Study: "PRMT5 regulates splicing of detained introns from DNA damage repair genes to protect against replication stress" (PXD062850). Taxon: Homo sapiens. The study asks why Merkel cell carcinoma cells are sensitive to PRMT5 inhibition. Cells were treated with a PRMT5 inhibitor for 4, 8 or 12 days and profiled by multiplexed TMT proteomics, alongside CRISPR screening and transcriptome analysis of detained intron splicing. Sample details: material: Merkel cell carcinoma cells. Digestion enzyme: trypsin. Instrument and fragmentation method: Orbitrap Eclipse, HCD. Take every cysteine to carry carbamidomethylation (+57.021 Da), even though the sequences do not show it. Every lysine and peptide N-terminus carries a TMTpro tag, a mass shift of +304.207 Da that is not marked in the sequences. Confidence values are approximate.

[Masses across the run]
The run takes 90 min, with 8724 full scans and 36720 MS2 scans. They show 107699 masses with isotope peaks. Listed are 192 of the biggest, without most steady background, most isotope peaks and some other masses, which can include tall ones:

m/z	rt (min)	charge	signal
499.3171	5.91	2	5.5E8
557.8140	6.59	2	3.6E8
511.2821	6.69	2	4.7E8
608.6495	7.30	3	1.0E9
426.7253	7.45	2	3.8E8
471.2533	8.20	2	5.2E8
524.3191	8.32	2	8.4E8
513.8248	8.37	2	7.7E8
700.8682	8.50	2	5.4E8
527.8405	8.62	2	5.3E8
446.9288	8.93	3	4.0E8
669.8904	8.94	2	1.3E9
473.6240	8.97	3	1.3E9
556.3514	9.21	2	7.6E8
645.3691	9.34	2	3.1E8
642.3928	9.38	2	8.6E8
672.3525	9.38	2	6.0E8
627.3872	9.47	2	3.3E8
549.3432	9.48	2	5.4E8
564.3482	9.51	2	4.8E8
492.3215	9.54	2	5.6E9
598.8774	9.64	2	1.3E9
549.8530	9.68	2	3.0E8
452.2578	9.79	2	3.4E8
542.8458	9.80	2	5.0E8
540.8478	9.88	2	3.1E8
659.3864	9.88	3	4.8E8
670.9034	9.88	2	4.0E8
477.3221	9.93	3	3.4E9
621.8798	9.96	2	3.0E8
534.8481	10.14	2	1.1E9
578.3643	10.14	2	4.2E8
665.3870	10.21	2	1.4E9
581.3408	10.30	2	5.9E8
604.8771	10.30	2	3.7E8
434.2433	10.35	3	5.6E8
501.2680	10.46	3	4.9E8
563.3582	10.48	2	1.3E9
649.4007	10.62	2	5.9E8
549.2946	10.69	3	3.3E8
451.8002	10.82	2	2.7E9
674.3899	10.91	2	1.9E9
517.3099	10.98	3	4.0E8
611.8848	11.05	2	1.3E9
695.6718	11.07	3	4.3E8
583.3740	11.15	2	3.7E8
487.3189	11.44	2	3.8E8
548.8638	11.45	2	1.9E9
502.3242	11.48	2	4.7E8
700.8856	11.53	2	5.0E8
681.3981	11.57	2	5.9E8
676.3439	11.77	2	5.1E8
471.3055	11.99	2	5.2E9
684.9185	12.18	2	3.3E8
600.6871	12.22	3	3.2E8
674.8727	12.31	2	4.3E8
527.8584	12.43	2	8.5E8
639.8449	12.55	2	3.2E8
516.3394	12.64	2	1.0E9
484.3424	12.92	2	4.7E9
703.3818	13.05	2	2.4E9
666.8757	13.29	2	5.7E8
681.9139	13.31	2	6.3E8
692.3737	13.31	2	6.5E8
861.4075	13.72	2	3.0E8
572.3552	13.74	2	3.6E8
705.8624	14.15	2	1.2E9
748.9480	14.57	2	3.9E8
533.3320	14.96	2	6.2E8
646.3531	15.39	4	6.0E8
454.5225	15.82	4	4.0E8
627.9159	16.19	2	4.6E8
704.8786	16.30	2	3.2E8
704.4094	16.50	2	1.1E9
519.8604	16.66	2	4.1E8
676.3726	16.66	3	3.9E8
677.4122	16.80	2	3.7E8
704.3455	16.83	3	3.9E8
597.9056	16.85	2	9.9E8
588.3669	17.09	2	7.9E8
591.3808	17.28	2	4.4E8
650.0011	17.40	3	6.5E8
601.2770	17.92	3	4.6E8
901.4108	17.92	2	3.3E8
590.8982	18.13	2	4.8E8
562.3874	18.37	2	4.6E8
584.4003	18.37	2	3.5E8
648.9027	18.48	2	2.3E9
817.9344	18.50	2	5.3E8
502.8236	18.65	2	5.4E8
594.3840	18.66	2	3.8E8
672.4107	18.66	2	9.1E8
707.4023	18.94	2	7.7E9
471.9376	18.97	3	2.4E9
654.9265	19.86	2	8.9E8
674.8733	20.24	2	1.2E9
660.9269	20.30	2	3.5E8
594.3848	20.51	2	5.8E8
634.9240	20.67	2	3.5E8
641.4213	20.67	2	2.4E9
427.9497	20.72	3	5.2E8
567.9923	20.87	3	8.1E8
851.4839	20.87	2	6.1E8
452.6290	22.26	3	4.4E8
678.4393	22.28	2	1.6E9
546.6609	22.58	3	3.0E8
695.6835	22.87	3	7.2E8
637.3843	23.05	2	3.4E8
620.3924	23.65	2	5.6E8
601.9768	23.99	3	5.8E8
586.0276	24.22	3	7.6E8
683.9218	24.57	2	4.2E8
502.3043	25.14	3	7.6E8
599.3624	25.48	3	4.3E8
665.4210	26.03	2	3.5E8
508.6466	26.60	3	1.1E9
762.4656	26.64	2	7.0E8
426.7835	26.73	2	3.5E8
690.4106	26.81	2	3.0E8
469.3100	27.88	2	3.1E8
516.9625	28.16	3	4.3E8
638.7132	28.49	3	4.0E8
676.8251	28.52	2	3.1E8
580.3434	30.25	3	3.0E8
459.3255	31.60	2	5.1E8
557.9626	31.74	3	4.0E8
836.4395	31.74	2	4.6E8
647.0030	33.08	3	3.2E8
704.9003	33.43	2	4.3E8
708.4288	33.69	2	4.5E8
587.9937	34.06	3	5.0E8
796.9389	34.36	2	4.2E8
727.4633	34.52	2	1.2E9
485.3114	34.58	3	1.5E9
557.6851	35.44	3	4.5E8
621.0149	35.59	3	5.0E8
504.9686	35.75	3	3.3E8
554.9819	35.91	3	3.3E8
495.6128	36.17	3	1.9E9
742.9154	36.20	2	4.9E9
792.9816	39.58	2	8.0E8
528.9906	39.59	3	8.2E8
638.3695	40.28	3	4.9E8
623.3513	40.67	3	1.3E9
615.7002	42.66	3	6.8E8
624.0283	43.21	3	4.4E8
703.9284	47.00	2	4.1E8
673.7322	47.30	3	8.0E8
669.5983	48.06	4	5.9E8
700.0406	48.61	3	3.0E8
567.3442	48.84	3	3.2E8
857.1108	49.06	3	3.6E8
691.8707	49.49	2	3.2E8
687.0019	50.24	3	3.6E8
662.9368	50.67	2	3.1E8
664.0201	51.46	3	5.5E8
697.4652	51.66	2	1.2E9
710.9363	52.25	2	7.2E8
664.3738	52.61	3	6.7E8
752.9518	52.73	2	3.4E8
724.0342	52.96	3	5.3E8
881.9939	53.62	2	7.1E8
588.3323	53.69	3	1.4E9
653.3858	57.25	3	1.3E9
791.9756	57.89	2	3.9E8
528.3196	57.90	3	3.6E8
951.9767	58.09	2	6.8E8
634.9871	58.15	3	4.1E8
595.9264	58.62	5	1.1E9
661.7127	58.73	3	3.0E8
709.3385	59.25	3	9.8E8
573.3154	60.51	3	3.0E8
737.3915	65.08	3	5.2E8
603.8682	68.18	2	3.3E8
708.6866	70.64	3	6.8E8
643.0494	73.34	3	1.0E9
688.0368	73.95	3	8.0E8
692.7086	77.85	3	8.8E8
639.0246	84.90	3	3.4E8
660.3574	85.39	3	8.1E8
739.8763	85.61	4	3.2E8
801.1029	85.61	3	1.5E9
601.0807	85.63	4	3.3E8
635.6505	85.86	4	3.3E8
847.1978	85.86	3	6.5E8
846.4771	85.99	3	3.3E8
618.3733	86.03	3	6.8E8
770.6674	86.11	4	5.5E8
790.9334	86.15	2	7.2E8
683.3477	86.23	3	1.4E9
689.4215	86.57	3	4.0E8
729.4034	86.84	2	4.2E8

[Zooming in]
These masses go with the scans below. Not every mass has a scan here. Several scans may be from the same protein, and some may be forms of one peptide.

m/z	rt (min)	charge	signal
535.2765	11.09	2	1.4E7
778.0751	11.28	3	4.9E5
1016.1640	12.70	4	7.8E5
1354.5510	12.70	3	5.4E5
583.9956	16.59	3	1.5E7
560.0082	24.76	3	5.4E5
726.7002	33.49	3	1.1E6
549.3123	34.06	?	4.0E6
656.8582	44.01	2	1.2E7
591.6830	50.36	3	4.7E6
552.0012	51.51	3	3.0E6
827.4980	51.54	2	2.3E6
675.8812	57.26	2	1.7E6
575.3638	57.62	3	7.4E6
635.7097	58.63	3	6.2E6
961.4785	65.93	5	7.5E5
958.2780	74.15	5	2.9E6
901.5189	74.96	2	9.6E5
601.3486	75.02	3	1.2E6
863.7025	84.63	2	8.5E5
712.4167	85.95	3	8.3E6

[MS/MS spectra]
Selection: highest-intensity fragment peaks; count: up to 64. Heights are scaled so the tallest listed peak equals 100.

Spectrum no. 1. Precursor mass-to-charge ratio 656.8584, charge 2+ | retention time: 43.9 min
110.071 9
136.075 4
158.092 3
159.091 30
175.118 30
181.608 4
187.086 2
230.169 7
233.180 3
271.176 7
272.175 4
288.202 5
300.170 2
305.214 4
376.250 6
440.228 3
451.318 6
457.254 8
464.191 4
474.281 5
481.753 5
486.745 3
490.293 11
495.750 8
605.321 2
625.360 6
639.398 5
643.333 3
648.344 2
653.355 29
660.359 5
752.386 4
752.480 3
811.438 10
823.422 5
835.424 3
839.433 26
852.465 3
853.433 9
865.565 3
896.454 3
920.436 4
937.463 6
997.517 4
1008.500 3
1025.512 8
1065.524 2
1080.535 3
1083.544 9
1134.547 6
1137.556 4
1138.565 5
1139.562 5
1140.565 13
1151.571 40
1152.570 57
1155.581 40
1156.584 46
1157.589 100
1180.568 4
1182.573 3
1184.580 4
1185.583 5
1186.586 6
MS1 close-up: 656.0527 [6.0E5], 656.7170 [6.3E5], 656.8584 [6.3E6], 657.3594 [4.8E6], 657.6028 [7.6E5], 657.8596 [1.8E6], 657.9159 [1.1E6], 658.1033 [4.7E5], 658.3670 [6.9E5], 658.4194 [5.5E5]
Peaks accounted for: 136.075 imm(Y) | 158.092 y1-NH3 | 159.091 imm(W) | 175.118 y1 | 271.176 y2-NH3 | 288.202 y2 | 305.214 intact tag | 376.250 b1 | 457.254 y3-NH3 | 464.191 internal NYW | 474.281 y3 | 490.293 b2 | 625.360 a3 | 643.333 y4-NH3 | 648.344 precursor-NH3++ | 653.355 b3 | 660.359 y4 | 811.438 a4 | 823.422 y5 | 839.433 b4 | 920.436 y6-NH3 | 937.463 y6 | 997.517 a5 | 1025.512 b5
Candidates:
  ANYWWLR: very high

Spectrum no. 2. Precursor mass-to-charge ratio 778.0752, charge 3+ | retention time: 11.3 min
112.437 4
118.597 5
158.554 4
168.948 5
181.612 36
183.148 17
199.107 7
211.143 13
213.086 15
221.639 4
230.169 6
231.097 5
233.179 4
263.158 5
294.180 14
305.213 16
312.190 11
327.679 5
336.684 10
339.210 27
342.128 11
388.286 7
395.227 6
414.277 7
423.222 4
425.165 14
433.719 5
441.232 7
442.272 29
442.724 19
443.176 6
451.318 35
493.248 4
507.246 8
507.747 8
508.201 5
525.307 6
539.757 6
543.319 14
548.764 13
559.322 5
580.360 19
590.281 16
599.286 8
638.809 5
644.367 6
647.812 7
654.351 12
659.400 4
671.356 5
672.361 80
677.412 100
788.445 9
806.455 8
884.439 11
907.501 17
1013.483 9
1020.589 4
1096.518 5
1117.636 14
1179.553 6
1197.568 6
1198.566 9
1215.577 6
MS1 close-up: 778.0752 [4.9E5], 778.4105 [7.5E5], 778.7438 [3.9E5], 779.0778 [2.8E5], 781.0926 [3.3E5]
Peaks accounted for: 183.148 internal PL-CO | 199.107 internal TP | 211.143 internal PL | 213.086 internal PN(deam) | 221.639 b1++ | 231.097 internal TE | 263.158 b2-H2O++ | 294.180 internal TPL-H2O | 305.213 intact tag | 312.190 internal TPL | 327.679 b3-H2O++ | 336.684 b3++ | 339.210 y3++ | 342.128 internal EPN(deam) | 414.277 a1 | 433.719 b5-H2O++ | 441.232 internal PLTE | 442.272 b1 | 442.724 b5++ | 443.176 internal TEPN(deam) | 451.318 y1 | 507.246 b6++ | 507.747 b6++ M+1 | 525.307 b2-H2O | 543.319 b2 | 548.764 b7-H2O++ | 559.322 y7++ | 580.360 y2 | 599.286 b8-H2O++ | 644.367 a3 | 647.812 b9-H2O++ | 654.351 b3-H2O | 659.400 y3-H2O | 672.361 b3 | 677.412 y3 | 788.445 y4-H2O | 806.455 y4 | 884.439 b5 | 907.501 y5 | 1013.483 b6 | 1020.589 y6 | 1096.518 b7-H2O | 1117.636 y7 | 1197.568 b8-H2O | 1215.577 b8
Candidates:
  HTEPN(deam)ETTPLTEPEK: very high

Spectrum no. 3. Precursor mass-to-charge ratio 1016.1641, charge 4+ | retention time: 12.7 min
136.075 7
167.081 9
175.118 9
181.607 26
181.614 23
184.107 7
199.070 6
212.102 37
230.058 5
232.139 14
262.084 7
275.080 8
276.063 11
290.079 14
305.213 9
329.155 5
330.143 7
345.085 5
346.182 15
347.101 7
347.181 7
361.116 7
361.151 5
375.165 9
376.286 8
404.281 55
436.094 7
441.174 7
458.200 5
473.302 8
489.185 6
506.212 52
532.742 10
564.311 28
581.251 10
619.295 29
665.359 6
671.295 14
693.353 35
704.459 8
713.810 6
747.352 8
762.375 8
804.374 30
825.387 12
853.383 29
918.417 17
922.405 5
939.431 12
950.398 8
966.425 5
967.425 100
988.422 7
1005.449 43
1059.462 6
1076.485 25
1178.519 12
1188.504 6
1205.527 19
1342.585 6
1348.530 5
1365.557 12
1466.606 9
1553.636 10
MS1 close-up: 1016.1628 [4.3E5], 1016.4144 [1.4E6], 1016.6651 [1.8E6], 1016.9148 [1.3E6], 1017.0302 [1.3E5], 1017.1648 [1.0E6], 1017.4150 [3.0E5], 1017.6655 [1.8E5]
Peaks accounted for: 136.075 imm(Y) | 175.118 y1 | 184.107 internal NP-CO | 212.102 internal NP | 232.139 y2 | 262.084 internal TC | 275.080 internal CN | 276.063 internal CD | 290.079 internal CE | 305.213 intact tag | 329.155 y3-NH3 | 346.182 y3 | 347.101 internal ACD | 361.116 internal CEA | 361.151 internal CSL | 375.165 internal PNY | 376.286 a1 | 404.281 b1 | 436.094 internal CDC | 489.185 y4-NH3 | 506.212 y4 | 564.311 b2 | 619.295 y5 | 665.359 a3 | 693.353 b3 | 747.352 y6 | 804.374 y7 | 825.387 a4 | 853.383 b4 | 918.417 y8 | 939.431 a5 | 950.398 b5-NH3 | 967.425 b5 | 988.422 y9-NH3 | 1005.449 y9 | 1059.462 y10-NH3 | 1076.485 y10 | 1178.519 b7 | 1188.504 y11-NH3 | 1205.527 y11 | 1348.530 y12-NH3 | 1365.557 y12 | 1466.606 y13 | 1553.636 y14
Candidates:
  VCECNPNYTGSACDCSLDTSTCEASNGQICNGR: very high

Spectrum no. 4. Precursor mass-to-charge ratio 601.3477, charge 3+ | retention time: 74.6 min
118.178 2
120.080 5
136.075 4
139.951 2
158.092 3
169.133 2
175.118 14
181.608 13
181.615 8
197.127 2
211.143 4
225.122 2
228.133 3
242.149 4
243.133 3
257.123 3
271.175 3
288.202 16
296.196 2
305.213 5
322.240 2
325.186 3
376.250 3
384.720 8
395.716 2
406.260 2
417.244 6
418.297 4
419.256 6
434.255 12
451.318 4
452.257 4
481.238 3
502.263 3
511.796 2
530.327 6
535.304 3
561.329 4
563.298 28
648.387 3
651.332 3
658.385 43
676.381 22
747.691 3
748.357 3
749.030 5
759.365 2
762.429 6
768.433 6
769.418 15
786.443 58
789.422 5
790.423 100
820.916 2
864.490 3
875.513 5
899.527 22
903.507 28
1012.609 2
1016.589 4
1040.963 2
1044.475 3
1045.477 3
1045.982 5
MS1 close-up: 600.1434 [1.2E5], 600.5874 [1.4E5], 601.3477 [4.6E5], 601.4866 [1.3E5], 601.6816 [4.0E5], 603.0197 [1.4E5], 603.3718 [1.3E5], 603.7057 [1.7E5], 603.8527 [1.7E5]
Peaks accounted for: 158.092 y1-NH3 | 175.118 y1 | 225.122 internal EL-H2O | 228.133 internal LN | 242.149 internal IQ | 243.133 internal EL | 257.123 internal QGA | 271.175 y2-NH3 | 288.202 y2 | 305.213 intact tag | 384.720 y7-H2O++ | 406.260 a1 | 417.244 y3 | 434.255 b1 | 530.327 y4 | 535.304 a2 | 563.298 b2 | 648.387 a3 | 658.385 y6 | 676.381 b3 | 762.429 a4 | 768.433 y7-H2O | 769.418 y7-NH3 | 786.443 y7 | 790.423 b4 | 875.513 a5 | 899.527 y8 | 903.507 b5 | 1012.609 y9 | 1016.589 b6
Candidates:
  EELNIIQGALELR: very high

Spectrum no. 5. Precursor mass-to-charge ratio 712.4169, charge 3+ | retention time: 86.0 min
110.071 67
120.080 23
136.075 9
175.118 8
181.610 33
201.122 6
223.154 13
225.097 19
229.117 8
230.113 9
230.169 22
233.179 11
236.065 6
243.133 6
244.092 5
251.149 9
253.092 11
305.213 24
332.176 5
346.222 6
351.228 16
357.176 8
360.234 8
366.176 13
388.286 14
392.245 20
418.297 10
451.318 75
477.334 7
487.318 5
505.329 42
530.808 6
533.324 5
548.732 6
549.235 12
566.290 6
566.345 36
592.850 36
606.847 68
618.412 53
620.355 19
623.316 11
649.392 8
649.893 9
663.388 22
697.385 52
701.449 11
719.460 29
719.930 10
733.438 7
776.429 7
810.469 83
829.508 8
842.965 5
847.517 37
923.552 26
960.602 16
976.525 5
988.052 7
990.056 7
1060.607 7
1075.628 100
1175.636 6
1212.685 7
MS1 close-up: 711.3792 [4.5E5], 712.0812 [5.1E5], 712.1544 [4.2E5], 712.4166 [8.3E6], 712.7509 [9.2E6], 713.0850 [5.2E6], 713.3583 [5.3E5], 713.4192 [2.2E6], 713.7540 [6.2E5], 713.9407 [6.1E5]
Peaks accounted for: 110.071 imm(H) | 201.122 internal ID-CO | 223.154 internal HI-CO | 225.097 internal DH-CO | 229.117 internal ID | 230.113 internal TQ | 251.149 internal HI | 253.092 internal DH | 305.213 intact tag | 357.176 internal QID | 366.176 internal IDH | 392.245 b1 | 451.318 y1 | 477.334 a2 | 487.318 b2-H2O | 505.329 b2 | 530.808 y6++ | 566.345 y2 | 606.847 b8++ | 618.412 b3 | 663.388 b9++ | 697.385 y3 | 701.449 b4-H2O | 719.460 b4 | 719.930 b10++ | 810.469 y4 | 829.508 b5-H2O | 842.965 b12++ | 847.517 b5 | 923.552 y5 | 960.602 b6 | 1060.607 y6 | 1075.628 b7 | 1175.636 y7 | 1212.685 b8
Candidates:
  SILTQIDHILMDK: very high

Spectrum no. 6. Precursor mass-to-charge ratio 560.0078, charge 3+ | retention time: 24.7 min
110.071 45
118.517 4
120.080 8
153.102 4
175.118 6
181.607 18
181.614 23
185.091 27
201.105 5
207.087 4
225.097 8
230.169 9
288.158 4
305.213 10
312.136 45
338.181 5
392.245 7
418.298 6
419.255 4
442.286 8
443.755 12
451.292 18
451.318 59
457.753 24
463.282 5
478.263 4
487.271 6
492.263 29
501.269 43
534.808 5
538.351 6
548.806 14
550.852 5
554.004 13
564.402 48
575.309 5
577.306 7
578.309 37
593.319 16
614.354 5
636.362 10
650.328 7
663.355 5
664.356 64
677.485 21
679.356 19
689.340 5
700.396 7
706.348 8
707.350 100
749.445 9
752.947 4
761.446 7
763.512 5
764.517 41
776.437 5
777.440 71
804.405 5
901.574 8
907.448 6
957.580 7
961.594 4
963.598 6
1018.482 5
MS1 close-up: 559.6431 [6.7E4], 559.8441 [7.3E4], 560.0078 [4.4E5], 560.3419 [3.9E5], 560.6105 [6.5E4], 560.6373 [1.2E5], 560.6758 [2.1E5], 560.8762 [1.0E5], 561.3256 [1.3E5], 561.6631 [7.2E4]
Peaks accounted for: 110.071 imm(H) | 207.087 internal HS-H2O | 225.097 internal HS | 305.213 intact tag | 338.181 internal LHS | 419.255 b1 | 442.286 y5-H2O++ | 451.292 y5++ | 451.318 y1 | 457.753 b6++ | 492.263 b7-H2O++ | 501.269 b7++ | 548.806 b8-H2O++ | 554.004 precursor-H2O+++ | 564.402 y2 | 575.309 b3-H2O | 593.319 b3 | 614.354 b9++ | 636.362 a4 | 664.356 b4 | 677.485 y3 | 749.445 a5 | 764.517 y4 | 777.440 b5 | 901.574 y5
Candidates:
  NSSALHSLLK: very high

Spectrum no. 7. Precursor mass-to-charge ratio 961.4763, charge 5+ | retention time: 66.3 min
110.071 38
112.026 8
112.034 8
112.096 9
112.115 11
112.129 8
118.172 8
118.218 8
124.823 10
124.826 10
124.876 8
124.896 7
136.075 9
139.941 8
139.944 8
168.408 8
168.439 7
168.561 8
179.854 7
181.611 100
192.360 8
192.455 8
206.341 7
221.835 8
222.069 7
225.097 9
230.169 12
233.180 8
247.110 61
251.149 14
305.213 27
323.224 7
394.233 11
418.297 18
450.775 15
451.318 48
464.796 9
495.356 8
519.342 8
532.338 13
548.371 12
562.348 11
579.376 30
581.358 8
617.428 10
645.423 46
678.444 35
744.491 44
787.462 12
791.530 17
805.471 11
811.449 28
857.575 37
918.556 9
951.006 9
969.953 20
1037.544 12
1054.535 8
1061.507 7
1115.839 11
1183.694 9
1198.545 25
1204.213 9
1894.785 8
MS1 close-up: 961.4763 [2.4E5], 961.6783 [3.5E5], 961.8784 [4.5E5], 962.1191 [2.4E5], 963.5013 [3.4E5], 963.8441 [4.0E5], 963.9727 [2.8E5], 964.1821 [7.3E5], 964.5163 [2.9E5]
Peaks accounted for: 110.071 imm(H) | 136.075 imm(Y) | 305.213 intact tag | 418.297 b1 | 451.318 y1 | 464.796 y5++ | 532.338 b3 | 562.348 y2-NH3 | 579.376 y2 | 617.428 a4 | 645.423 b4 | 678.444 y3 | 744.491 b5 | 791.530 y4 | 857.575 b6 | 951.006 y13++ | 1054.535 y15-NH3++ | 1183.694 b9
Candidates:
  LGGIVLPNDGQCHLENNM(ox)YTMSHYYDYPSIAHLVQK via the M+1 peak: low
  LGGIVLPNDGQCHLENNMYTM(ox)SHYYDYPSIAHLVQK via the M+1 peak: low
The site of the modification is ambiguous.

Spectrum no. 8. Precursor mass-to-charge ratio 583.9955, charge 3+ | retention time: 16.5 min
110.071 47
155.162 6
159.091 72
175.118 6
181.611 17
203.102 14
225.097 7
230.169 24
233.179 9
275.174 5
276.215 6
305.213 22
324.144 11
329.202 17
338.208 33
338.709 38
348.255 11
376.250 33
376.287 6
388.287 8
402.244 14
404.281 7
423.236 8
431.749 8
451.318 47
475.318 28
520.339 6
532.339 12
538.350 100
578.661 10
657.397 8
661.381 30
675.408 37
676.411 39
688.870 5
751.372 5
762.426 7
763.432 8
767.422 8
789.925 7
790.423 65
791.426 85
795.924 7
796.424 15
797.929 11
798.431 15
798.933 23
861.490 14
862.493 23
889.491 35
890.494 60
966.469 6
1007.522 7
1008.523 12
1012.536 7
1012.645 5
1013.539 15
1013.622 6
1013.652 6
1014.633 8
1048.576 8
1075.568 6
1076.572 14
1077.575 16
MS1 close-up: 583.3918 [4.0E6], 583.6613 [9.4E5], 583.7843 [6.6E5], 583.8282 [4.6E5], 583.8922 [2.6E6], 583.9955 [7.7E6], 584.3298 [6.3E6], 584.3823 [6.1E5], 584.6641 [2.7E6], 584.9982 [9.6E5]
Peaks accounted for: 110.071 imm(H) | 159.091 imm(W) | 225.097 internal HS | 305.213 intact tag | 324.144 internal WH | 329.202 y3-H2O++ | 338.208 y3++ | 348.255 a1 | 376.250 b1 | 451.318 y1 | 475.318 b2 | 520.339 y2-H2O | 532.339 b3 | 538.350 y2 | 657.397 y3-H2O | 661.381 b4 | 675.408 y3 | 762.426 a5 | 790.423 b5 | 861.490 y4 | 889.491 b6 | 1075.568 b7
Candidates:
  AVGEEVWHSK: very high

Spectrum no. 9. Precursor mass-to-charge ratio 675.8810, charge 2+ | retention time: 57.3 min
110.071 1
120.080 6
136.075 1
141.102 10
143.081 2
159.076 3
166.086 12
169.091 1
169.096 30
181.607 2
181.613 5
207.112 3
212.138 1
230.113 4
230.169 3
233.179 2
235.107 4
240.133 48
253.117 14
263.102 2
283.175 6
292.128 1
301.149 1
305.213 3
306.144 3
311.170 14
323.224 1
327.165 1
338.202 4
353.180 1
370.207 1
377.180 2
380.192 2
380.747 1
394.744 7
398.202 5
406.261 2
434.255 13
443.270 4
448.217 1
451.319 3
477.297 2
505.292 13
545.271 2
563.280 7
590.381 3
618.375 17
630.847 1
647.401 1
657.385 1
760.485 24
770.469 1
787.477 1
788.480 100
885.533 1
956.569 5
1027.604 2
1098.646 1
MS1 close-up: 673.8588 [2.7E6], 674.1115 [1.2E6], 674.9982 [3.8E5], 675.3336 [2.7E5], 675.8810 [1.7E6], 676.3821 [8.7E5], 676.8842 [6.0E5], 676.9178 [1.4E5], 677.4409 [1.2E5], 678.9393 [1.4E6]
Peaks accounted for: 120.080 imm(F) | 141.102 internal PA-CO | 143.081 internal AA | 159.076 internal AS | 166.086 y1 | 169.096 internal PA | 230.113 internal AAS | 235.107 y2-H2O | 240.133 internal PAA | 253.117 y2 | 301.149 internal AAAS | 305.213 intact tag | 306.144 y3-H2O | 311.170 internal PAAA | 377.180 y4-H2O | 398.202 internal PAAAS | 406.261 a1 | 434.255 b1 | 448.217 y5-H2O | 477.297 a2 | 505.292 b2 | 545.271 y6-H2O | 563.280 y6 | 590.381 a3 | 618.375 b3 | 657.385 b4-H2O | 760.485 a5 | 770.469 b5-H2O | 788.480 b5 | 885.533 b6 | 956.569 b7 | 1027.604 b8 | 1098.646 b9
Candidates:
  EALGIPAAASF: very high

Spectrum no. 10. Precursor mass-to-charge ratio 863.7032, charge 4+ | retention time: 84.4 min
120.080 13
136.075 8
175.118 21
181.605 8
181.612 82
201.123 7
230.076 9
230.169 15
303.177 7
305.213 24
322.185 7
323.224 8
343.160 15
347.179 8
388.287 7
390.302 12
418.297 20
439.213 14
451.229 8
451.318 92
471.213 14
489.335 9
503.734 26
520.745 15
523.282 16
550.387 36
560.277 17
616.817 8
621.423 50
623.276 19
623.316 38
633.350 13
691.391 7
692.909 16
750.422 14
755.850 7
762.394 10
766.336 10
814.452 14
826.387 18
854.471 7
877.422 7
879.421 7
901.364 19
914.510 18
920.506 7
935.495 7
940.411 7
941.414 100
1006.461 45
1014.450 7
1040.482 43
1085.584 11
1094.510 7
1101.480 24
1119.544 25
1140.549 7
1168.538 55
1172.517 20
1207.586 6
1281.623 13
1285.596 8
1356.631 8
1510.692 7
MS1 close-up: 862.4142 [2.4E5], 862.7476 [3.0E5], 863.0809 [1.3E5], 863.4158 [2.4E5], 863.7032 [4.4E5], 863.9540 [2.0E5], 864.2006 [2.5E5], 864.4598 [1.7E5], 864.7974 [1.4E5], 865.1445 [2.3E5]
Peaks accounted for: none made
Candidates: unidentified

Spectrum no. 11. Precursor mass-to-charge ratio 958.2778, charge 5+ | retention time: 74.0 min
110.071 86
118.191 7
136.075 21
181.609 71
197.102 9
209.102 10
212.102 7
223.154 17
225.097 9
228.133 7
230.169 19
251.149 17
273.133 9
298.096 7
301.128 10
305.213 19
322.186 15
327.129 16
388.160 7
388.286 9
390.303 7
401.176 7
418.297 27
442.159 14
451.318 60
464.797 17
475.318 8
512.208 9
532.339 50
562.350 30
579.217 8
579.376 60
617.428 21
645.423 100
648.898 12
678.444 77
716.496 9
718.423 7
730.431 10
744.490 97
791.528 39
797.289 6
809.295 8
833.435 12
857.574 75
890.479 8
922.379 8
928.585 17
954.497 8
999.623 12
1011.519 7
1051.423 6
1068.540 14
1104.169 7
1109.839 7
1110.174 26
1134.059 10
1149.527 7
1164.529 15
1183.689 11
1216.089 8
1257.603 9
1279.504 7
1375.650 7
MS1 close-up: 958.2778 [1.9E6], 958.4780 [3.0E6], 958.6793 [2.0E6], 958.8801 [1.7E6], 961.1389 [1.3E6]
Peaks accounted for: 110.071 imm(H) | 136.075 imm(Y) | 197.102 internal SH-CO | 209.102 internal AH | 212.102 internal PN | 223.154 internal HL-CO | 225.097 internal SH | 228.133 internal VQ | 251.149 internal HL | 273.133 internal HY-CO | 298.096 internal CH | 301.128 internal HY | 305.213 intact tag | 322.186 internal IAH | 327.129 internal PND | 388.160 internal SHY | 390.303 a1 | 418.297 b1 | 442.159 internal YYD | 451.318 y1 | 464.797 y5++ | 475.318 b2 | 512.208 internal PNDGQ | 532.339 b3 | 562.350 y2-NH3 | 579.217 internal HYYD | 579.376 y2 | 617.428 a4 | 645.423 b4 | 648.898 y9++ | 678.444 y3 | 716.496 a5 | 730.431 y10++ | 744.490 b5 | 791.528 y4 | 833.435 b13++ | 857.574 b6 | 928.585 y5 | 954.497 b15++ | 999.623 y6 | 1011.519 b16++ | 1068.540 b17++ | 1109.839 b26+++ | 1110.174 b26+++ M+1 | 1134.059 b18++ | 1183.689 b9 | 1257.603 b20-NH3++
Candidates:
  LGGIVLPNDGQCHLENNMYTMSHYYDYPSIAHLVQK via the M+1 peak: very high

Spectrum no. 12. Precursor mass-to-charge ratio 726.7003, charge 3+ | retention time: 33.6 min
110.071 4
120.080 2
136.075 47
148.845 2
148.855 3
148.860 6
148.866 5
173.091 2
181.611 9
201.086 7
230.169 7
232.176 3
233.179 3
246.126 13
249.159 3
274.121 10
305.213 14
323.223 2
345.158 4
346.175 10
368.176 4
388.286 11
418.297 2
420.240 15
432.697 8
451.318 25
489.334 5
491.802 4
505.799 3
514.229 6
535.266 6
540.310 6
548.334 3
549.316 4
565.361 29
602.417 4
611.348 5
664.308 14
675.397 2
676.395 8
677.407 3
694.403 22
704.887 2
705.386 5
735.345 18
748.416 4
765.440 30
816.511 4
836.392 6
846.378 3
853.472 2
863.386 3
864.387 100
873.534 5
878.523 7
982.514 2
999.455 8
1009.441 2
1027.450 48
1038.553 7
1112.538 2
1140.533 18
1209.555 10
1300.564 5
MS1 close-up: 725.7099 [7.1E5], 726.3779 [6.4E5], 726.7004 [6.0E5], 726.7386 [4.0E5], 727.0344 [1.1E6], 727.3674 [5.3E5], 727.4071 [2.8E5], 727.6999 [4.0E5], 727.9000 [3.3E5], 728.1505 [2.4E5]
Peaks accounted for: 136.075 imm(Y) | 173.091 internal EA-CO | 201.086 internal EA | 246.126 internal IC-CO | 274.121 internal IC | 305.213 intact tag | 345.158 internal CIA | 420.240 b1 | 451.318 y1 | 535.266 b2 | 548.334 y2-NH3 | 565.361 y2 | 664.308 b3 | 676.395 y3-H2O | 694.403 y3 | 735.345 b4 | 748.416 y4-NH3 | 765.440 y4 | 836.392 a5 | 846.378 b5-H2O | 864.387 b5 | 878.523 y5 | 999.455 a6 | 1009.441 b6-H2O | 1027.450 b6 | 1038.553 y6 | 1112.538 a7 | 1140.533 b7 | 1300.564 b8
Candidates:
  N(deam)DEAEYICIAENK: very high

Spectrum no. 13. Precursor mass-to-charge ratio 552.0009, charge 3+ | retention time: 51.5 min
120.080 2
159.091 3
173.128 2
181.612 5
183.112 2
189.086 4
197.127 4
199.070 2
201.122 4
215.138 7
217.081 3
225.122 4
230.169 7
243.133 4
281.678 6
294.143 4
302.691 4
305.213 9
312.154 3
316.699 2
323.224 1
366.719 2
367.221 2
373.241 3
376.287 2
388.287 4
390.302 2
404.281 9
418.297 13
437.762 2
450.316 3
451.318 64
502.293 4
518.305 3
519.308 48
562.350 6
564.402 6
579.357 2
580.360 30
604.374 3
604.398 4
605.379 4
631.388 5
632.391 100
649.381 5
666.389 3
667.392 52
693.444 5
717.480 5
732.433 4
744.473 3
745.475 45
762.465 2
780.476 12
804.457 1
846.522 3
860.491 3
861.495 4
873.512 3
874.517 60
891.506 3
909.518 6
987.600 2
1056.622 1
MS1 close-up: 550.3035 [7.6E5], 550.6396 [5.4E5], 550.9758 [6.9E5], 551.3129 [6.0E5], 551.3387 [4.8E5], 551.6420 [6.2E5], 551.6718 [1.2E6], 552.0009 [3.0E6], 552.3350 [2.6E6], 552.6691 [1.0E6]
Peaks accounted for: 173.128 internal LS-CO | 183.112 internal LS-H2O | 189.086 internal SE-CO | 199.070 internal SE-H2O | 201.122 internal LS | 215.138 internal IE-CO | 217.081 internal SE | 225.122 internal IE-H2O | 243.133 internal IE | 281.678 y2-H2O++ | 305.213 intact tag | 376.287 a1 | 404.281 b1 | 451.318 y1 | 519.308 b2 | 562.350 y2-H2O | 580.360 y2 | 604.398 a3 | 632.391 b3 | 649.381 y3-H2O | 667.392 y3 | 717.480 a4 | 745.475 b4 | 762.465 y4-H2O | 780.476 y4 | 846.522 a5 | 874.517 b5 | 891.506 y5-H2O | 909.518 y5 | 987.600 b6 | 1056.622 b7-H2O
Candidates:
  VDLIELSEK: very high

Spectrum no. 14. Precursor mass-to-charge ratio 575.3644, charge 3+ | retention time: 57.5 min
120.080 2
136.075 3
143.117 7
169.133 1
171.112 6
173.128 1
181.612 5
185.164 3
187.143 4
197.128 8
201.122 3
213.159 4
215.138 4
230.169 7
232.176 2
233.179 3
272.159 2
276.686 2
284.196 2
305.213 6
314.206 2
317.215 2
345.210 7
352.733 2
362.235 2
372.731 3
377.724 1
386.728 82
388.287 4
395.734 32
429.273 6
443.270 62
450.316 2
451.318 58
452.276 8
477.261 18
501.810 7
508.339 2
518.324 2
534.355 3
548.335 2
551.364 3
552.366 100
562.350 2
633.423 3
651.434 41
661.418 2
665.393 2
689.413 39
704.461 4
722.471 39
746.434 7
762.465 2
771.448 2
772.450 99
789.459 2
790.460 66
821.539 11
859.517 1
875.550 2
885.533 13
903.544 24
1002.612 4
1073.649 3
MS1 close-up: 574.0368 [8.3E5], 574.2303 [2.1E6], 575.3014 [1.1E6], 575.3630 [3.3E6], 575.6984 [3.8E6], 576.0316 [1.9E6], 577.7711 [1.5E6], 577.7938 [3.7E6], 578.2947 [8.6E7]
Peaks accounted for: 143.117 internal VA-CO | 171.112 internal VA | 173.128 internal VT-CO | 185.164 internal VL-CO | 187.143 internal LT-CO | 197.128 internal LT-H2O | 201.122 internal VT | 213.159 internal VL | 215.138 internal LT | 272.159 internal AVT | 276.686 y2++ | 284.196 internal IVA | 305.213 intact tag | 314.206 internal VLT | 317.215 y3-H2O++ | 352.733 y4-H2O++ | 362.235 b1 | 451.318 y1 | 477.261 b2 | 534.355 y2-H2O | 548.335 a3 | 552.366 y2 | 633.423 y3-H2O | 651.434 y3 | 661.418 a4 | 689.413 b4 | 704.461 y4-H2O | 722.471 y4 | 762.465 a5 | 772.450 b5-H2O | 790.460 b5 | 821.539 y5 | 875.550 a6 | 885.533 b6-H2O | 903.544 b6 | 1002.612 b7 | 1073.649 b8
Candidates:
  GDVLTIVAVTK: very high

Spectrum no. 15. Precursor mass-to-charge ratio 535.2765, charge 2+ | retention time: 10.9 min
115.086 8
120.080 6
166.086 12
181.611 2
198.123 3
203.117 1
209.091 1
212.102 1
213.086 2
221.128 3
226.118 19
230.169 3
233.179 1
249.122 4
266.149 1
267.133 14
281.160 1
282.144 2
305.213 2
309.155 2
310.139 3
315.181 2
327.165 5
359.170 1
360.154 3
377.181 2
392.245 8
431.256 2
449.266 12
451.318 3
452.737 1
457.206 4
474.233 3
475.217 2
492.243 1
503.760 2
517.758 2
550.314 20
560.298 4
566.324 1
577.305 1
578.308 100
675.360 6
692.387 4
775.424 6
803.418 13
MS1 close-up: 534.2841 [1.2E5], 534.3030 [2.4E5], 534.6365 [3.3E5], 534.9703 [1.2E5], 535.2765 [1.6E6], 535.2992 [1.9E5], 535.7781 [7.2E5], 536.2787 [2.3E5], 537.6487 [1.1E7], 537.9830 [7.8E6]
Peaks accounted for: 120.080 imm(F) | 166.086 y1 | 198.123 internal PQ-CO | 226.118 internal PQ | 249.122 y2-H2O | 267.133 y2 | 305.213 intact tag | 309.155 internal PQT-H2O | 327.165 internal PQT | 377.181 y3-H2O | 392.245 b1 | 431.256 b2-H2O | 449.266 b2 | 474.233 y4-H2O | 475.217 y4-NH3 | 492.243 y4 | 550.314 a3 | 560.298 b3-H2O | 578.308 b3 | 675.360 b4 | 775.424 a5 | 803.418 b5
Candidates:
  SGEPQTF: very high

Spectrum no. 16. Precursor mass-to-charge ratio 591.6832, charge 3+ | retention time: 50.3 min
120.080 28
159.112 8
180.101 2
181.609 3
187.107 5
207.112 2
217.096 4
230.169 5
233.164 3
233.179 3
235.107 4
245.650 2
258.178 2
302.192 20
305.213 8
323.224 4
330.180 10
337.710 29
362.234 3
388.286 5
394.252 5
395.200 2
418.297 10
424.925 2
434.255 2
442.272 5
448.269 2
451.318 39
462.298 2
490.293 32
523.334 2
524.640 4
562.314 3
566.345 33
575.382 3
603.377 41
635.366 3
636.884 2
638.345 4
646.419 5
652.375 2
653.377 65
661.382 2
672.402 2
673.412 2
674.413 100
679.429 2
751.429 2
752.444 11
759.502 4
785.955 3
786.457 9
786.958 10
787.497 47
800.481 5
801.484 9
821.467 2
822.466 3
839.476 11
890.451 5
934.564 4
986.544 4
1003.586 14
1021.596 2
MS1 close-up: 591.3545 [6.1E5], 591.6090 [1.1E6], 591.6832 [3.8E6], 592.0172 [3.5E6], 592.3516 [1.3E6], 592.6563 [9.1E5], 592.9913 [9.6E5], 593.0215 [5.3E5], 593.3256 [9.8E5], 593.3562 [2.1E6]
Peaks accounted for: 120.080 imm(F) | 159.112 internal SV-CO | 187.107 internal SV | 207.112 internal FS-CO | 217.096 internal FS-H2O | 235.107 internal FS | 305.213 intact tag | 362.234 b1 | 451.318 y1 | 462.298 a2 | 490.293 b2 | 566.345 y2 | 575.382 a3 | 603.377 b3 | 635.366 y3-H2O | 646.419 a4 | 653.377 y3 | 674.413 b4 | 752.444 y4 | 759.502 a5 | 787.497 b5 | 821.467 y5-H2O | 839.476 y5 | 934.564 b6 | 986.544 y6 | 1003.586 b7-H2O | 1021.596 b7
Candidates:
  GQLALFSVSDK: very high

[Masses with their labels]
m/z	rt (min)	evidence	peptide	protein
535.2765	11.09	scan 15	SGEPQTF	ITGB1
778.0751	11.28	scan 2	HTEPN(deam)ETTPLTEPEK	NCAM1
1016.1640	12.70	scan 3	VCECNPNYTGSACDCSLDTSTCEASNGQICNGR	ITGB1
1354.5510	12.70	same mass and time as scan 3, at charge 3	VCECNPNYTGSACDCSLDTSTCEASNGQICNGR	ITGB1
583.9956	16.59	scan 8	AVGEEVWHSK	NCAM1
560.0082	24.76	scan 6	NSSALHSLLK	VIRMA
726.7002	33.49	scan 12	N(deam)DEAEYICIAENK	NCAM1
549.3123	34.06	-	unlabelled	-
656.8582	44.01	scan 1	ANYWWLR	ATIC
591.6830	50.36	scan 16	GQLALFSVSDK	ATIC
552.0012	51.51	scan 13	VDLIELSEK	VIRMA
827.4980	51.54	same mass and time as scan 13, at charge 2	VDLIELSEK	VIRMA
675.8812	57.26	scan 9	EALGIPAAASF	ATIC
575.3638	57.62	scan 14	GDVLTIVAVTK	CSK
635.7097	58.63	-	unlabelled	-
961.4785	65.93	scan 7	LGGIVLPNDGQCHLENNM(ox)YTMSHYYDYPSIAHLVQK via the M+1 peak (site uncertain)	ITGB1
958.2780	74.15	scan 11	LGGIVLPNDGQCHLENNMYTMSHYYDYPSIAHLVQK via the M+1 peak	ITGB1
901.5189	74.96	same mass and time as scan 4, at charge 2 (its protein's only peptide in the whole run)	EELNIIQGALELR	CNNM1 (or a close relative) (rests on one peptide)
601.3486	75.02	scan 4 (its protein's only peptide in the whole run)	EELNIIQGALELR	CNNM1 (or a close relative) (rests on one peptide)
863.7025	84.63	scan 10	unlabelled	-
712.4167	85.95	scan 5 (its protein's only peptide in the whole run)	SILTQIDHILMDK	AATF (rests on one peptide)

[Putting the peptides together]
- Scans 1, 9 and 16: 3 peptides of Bifunctional purine biosynthesis protein ATIC (ATIC, P31939). These scans cover residues 4-14, 255-265 and 462-468 of its 592 residues.
- Scans 2, 8 and 12: 3 peptides of Neural cell adhesion molecule 1 (NCAM1, P13591). These scans cover residues 280-292, 549-558 and 806-820 of its 858 residues.
- Scans 3, 7, 11 and 15: 3 peptides of Integrin beta-1 (ITGB1, P05556). These scans cover residues 125-131, 290-325 and 578-610 of its 798 residues.
- Scans 6 and 13: 2 peptides of Protein virilizer homolog (VIRMA, Q69YN4). These scans cover residues 1371-1380 and 1550-1558 of its 1812 residues.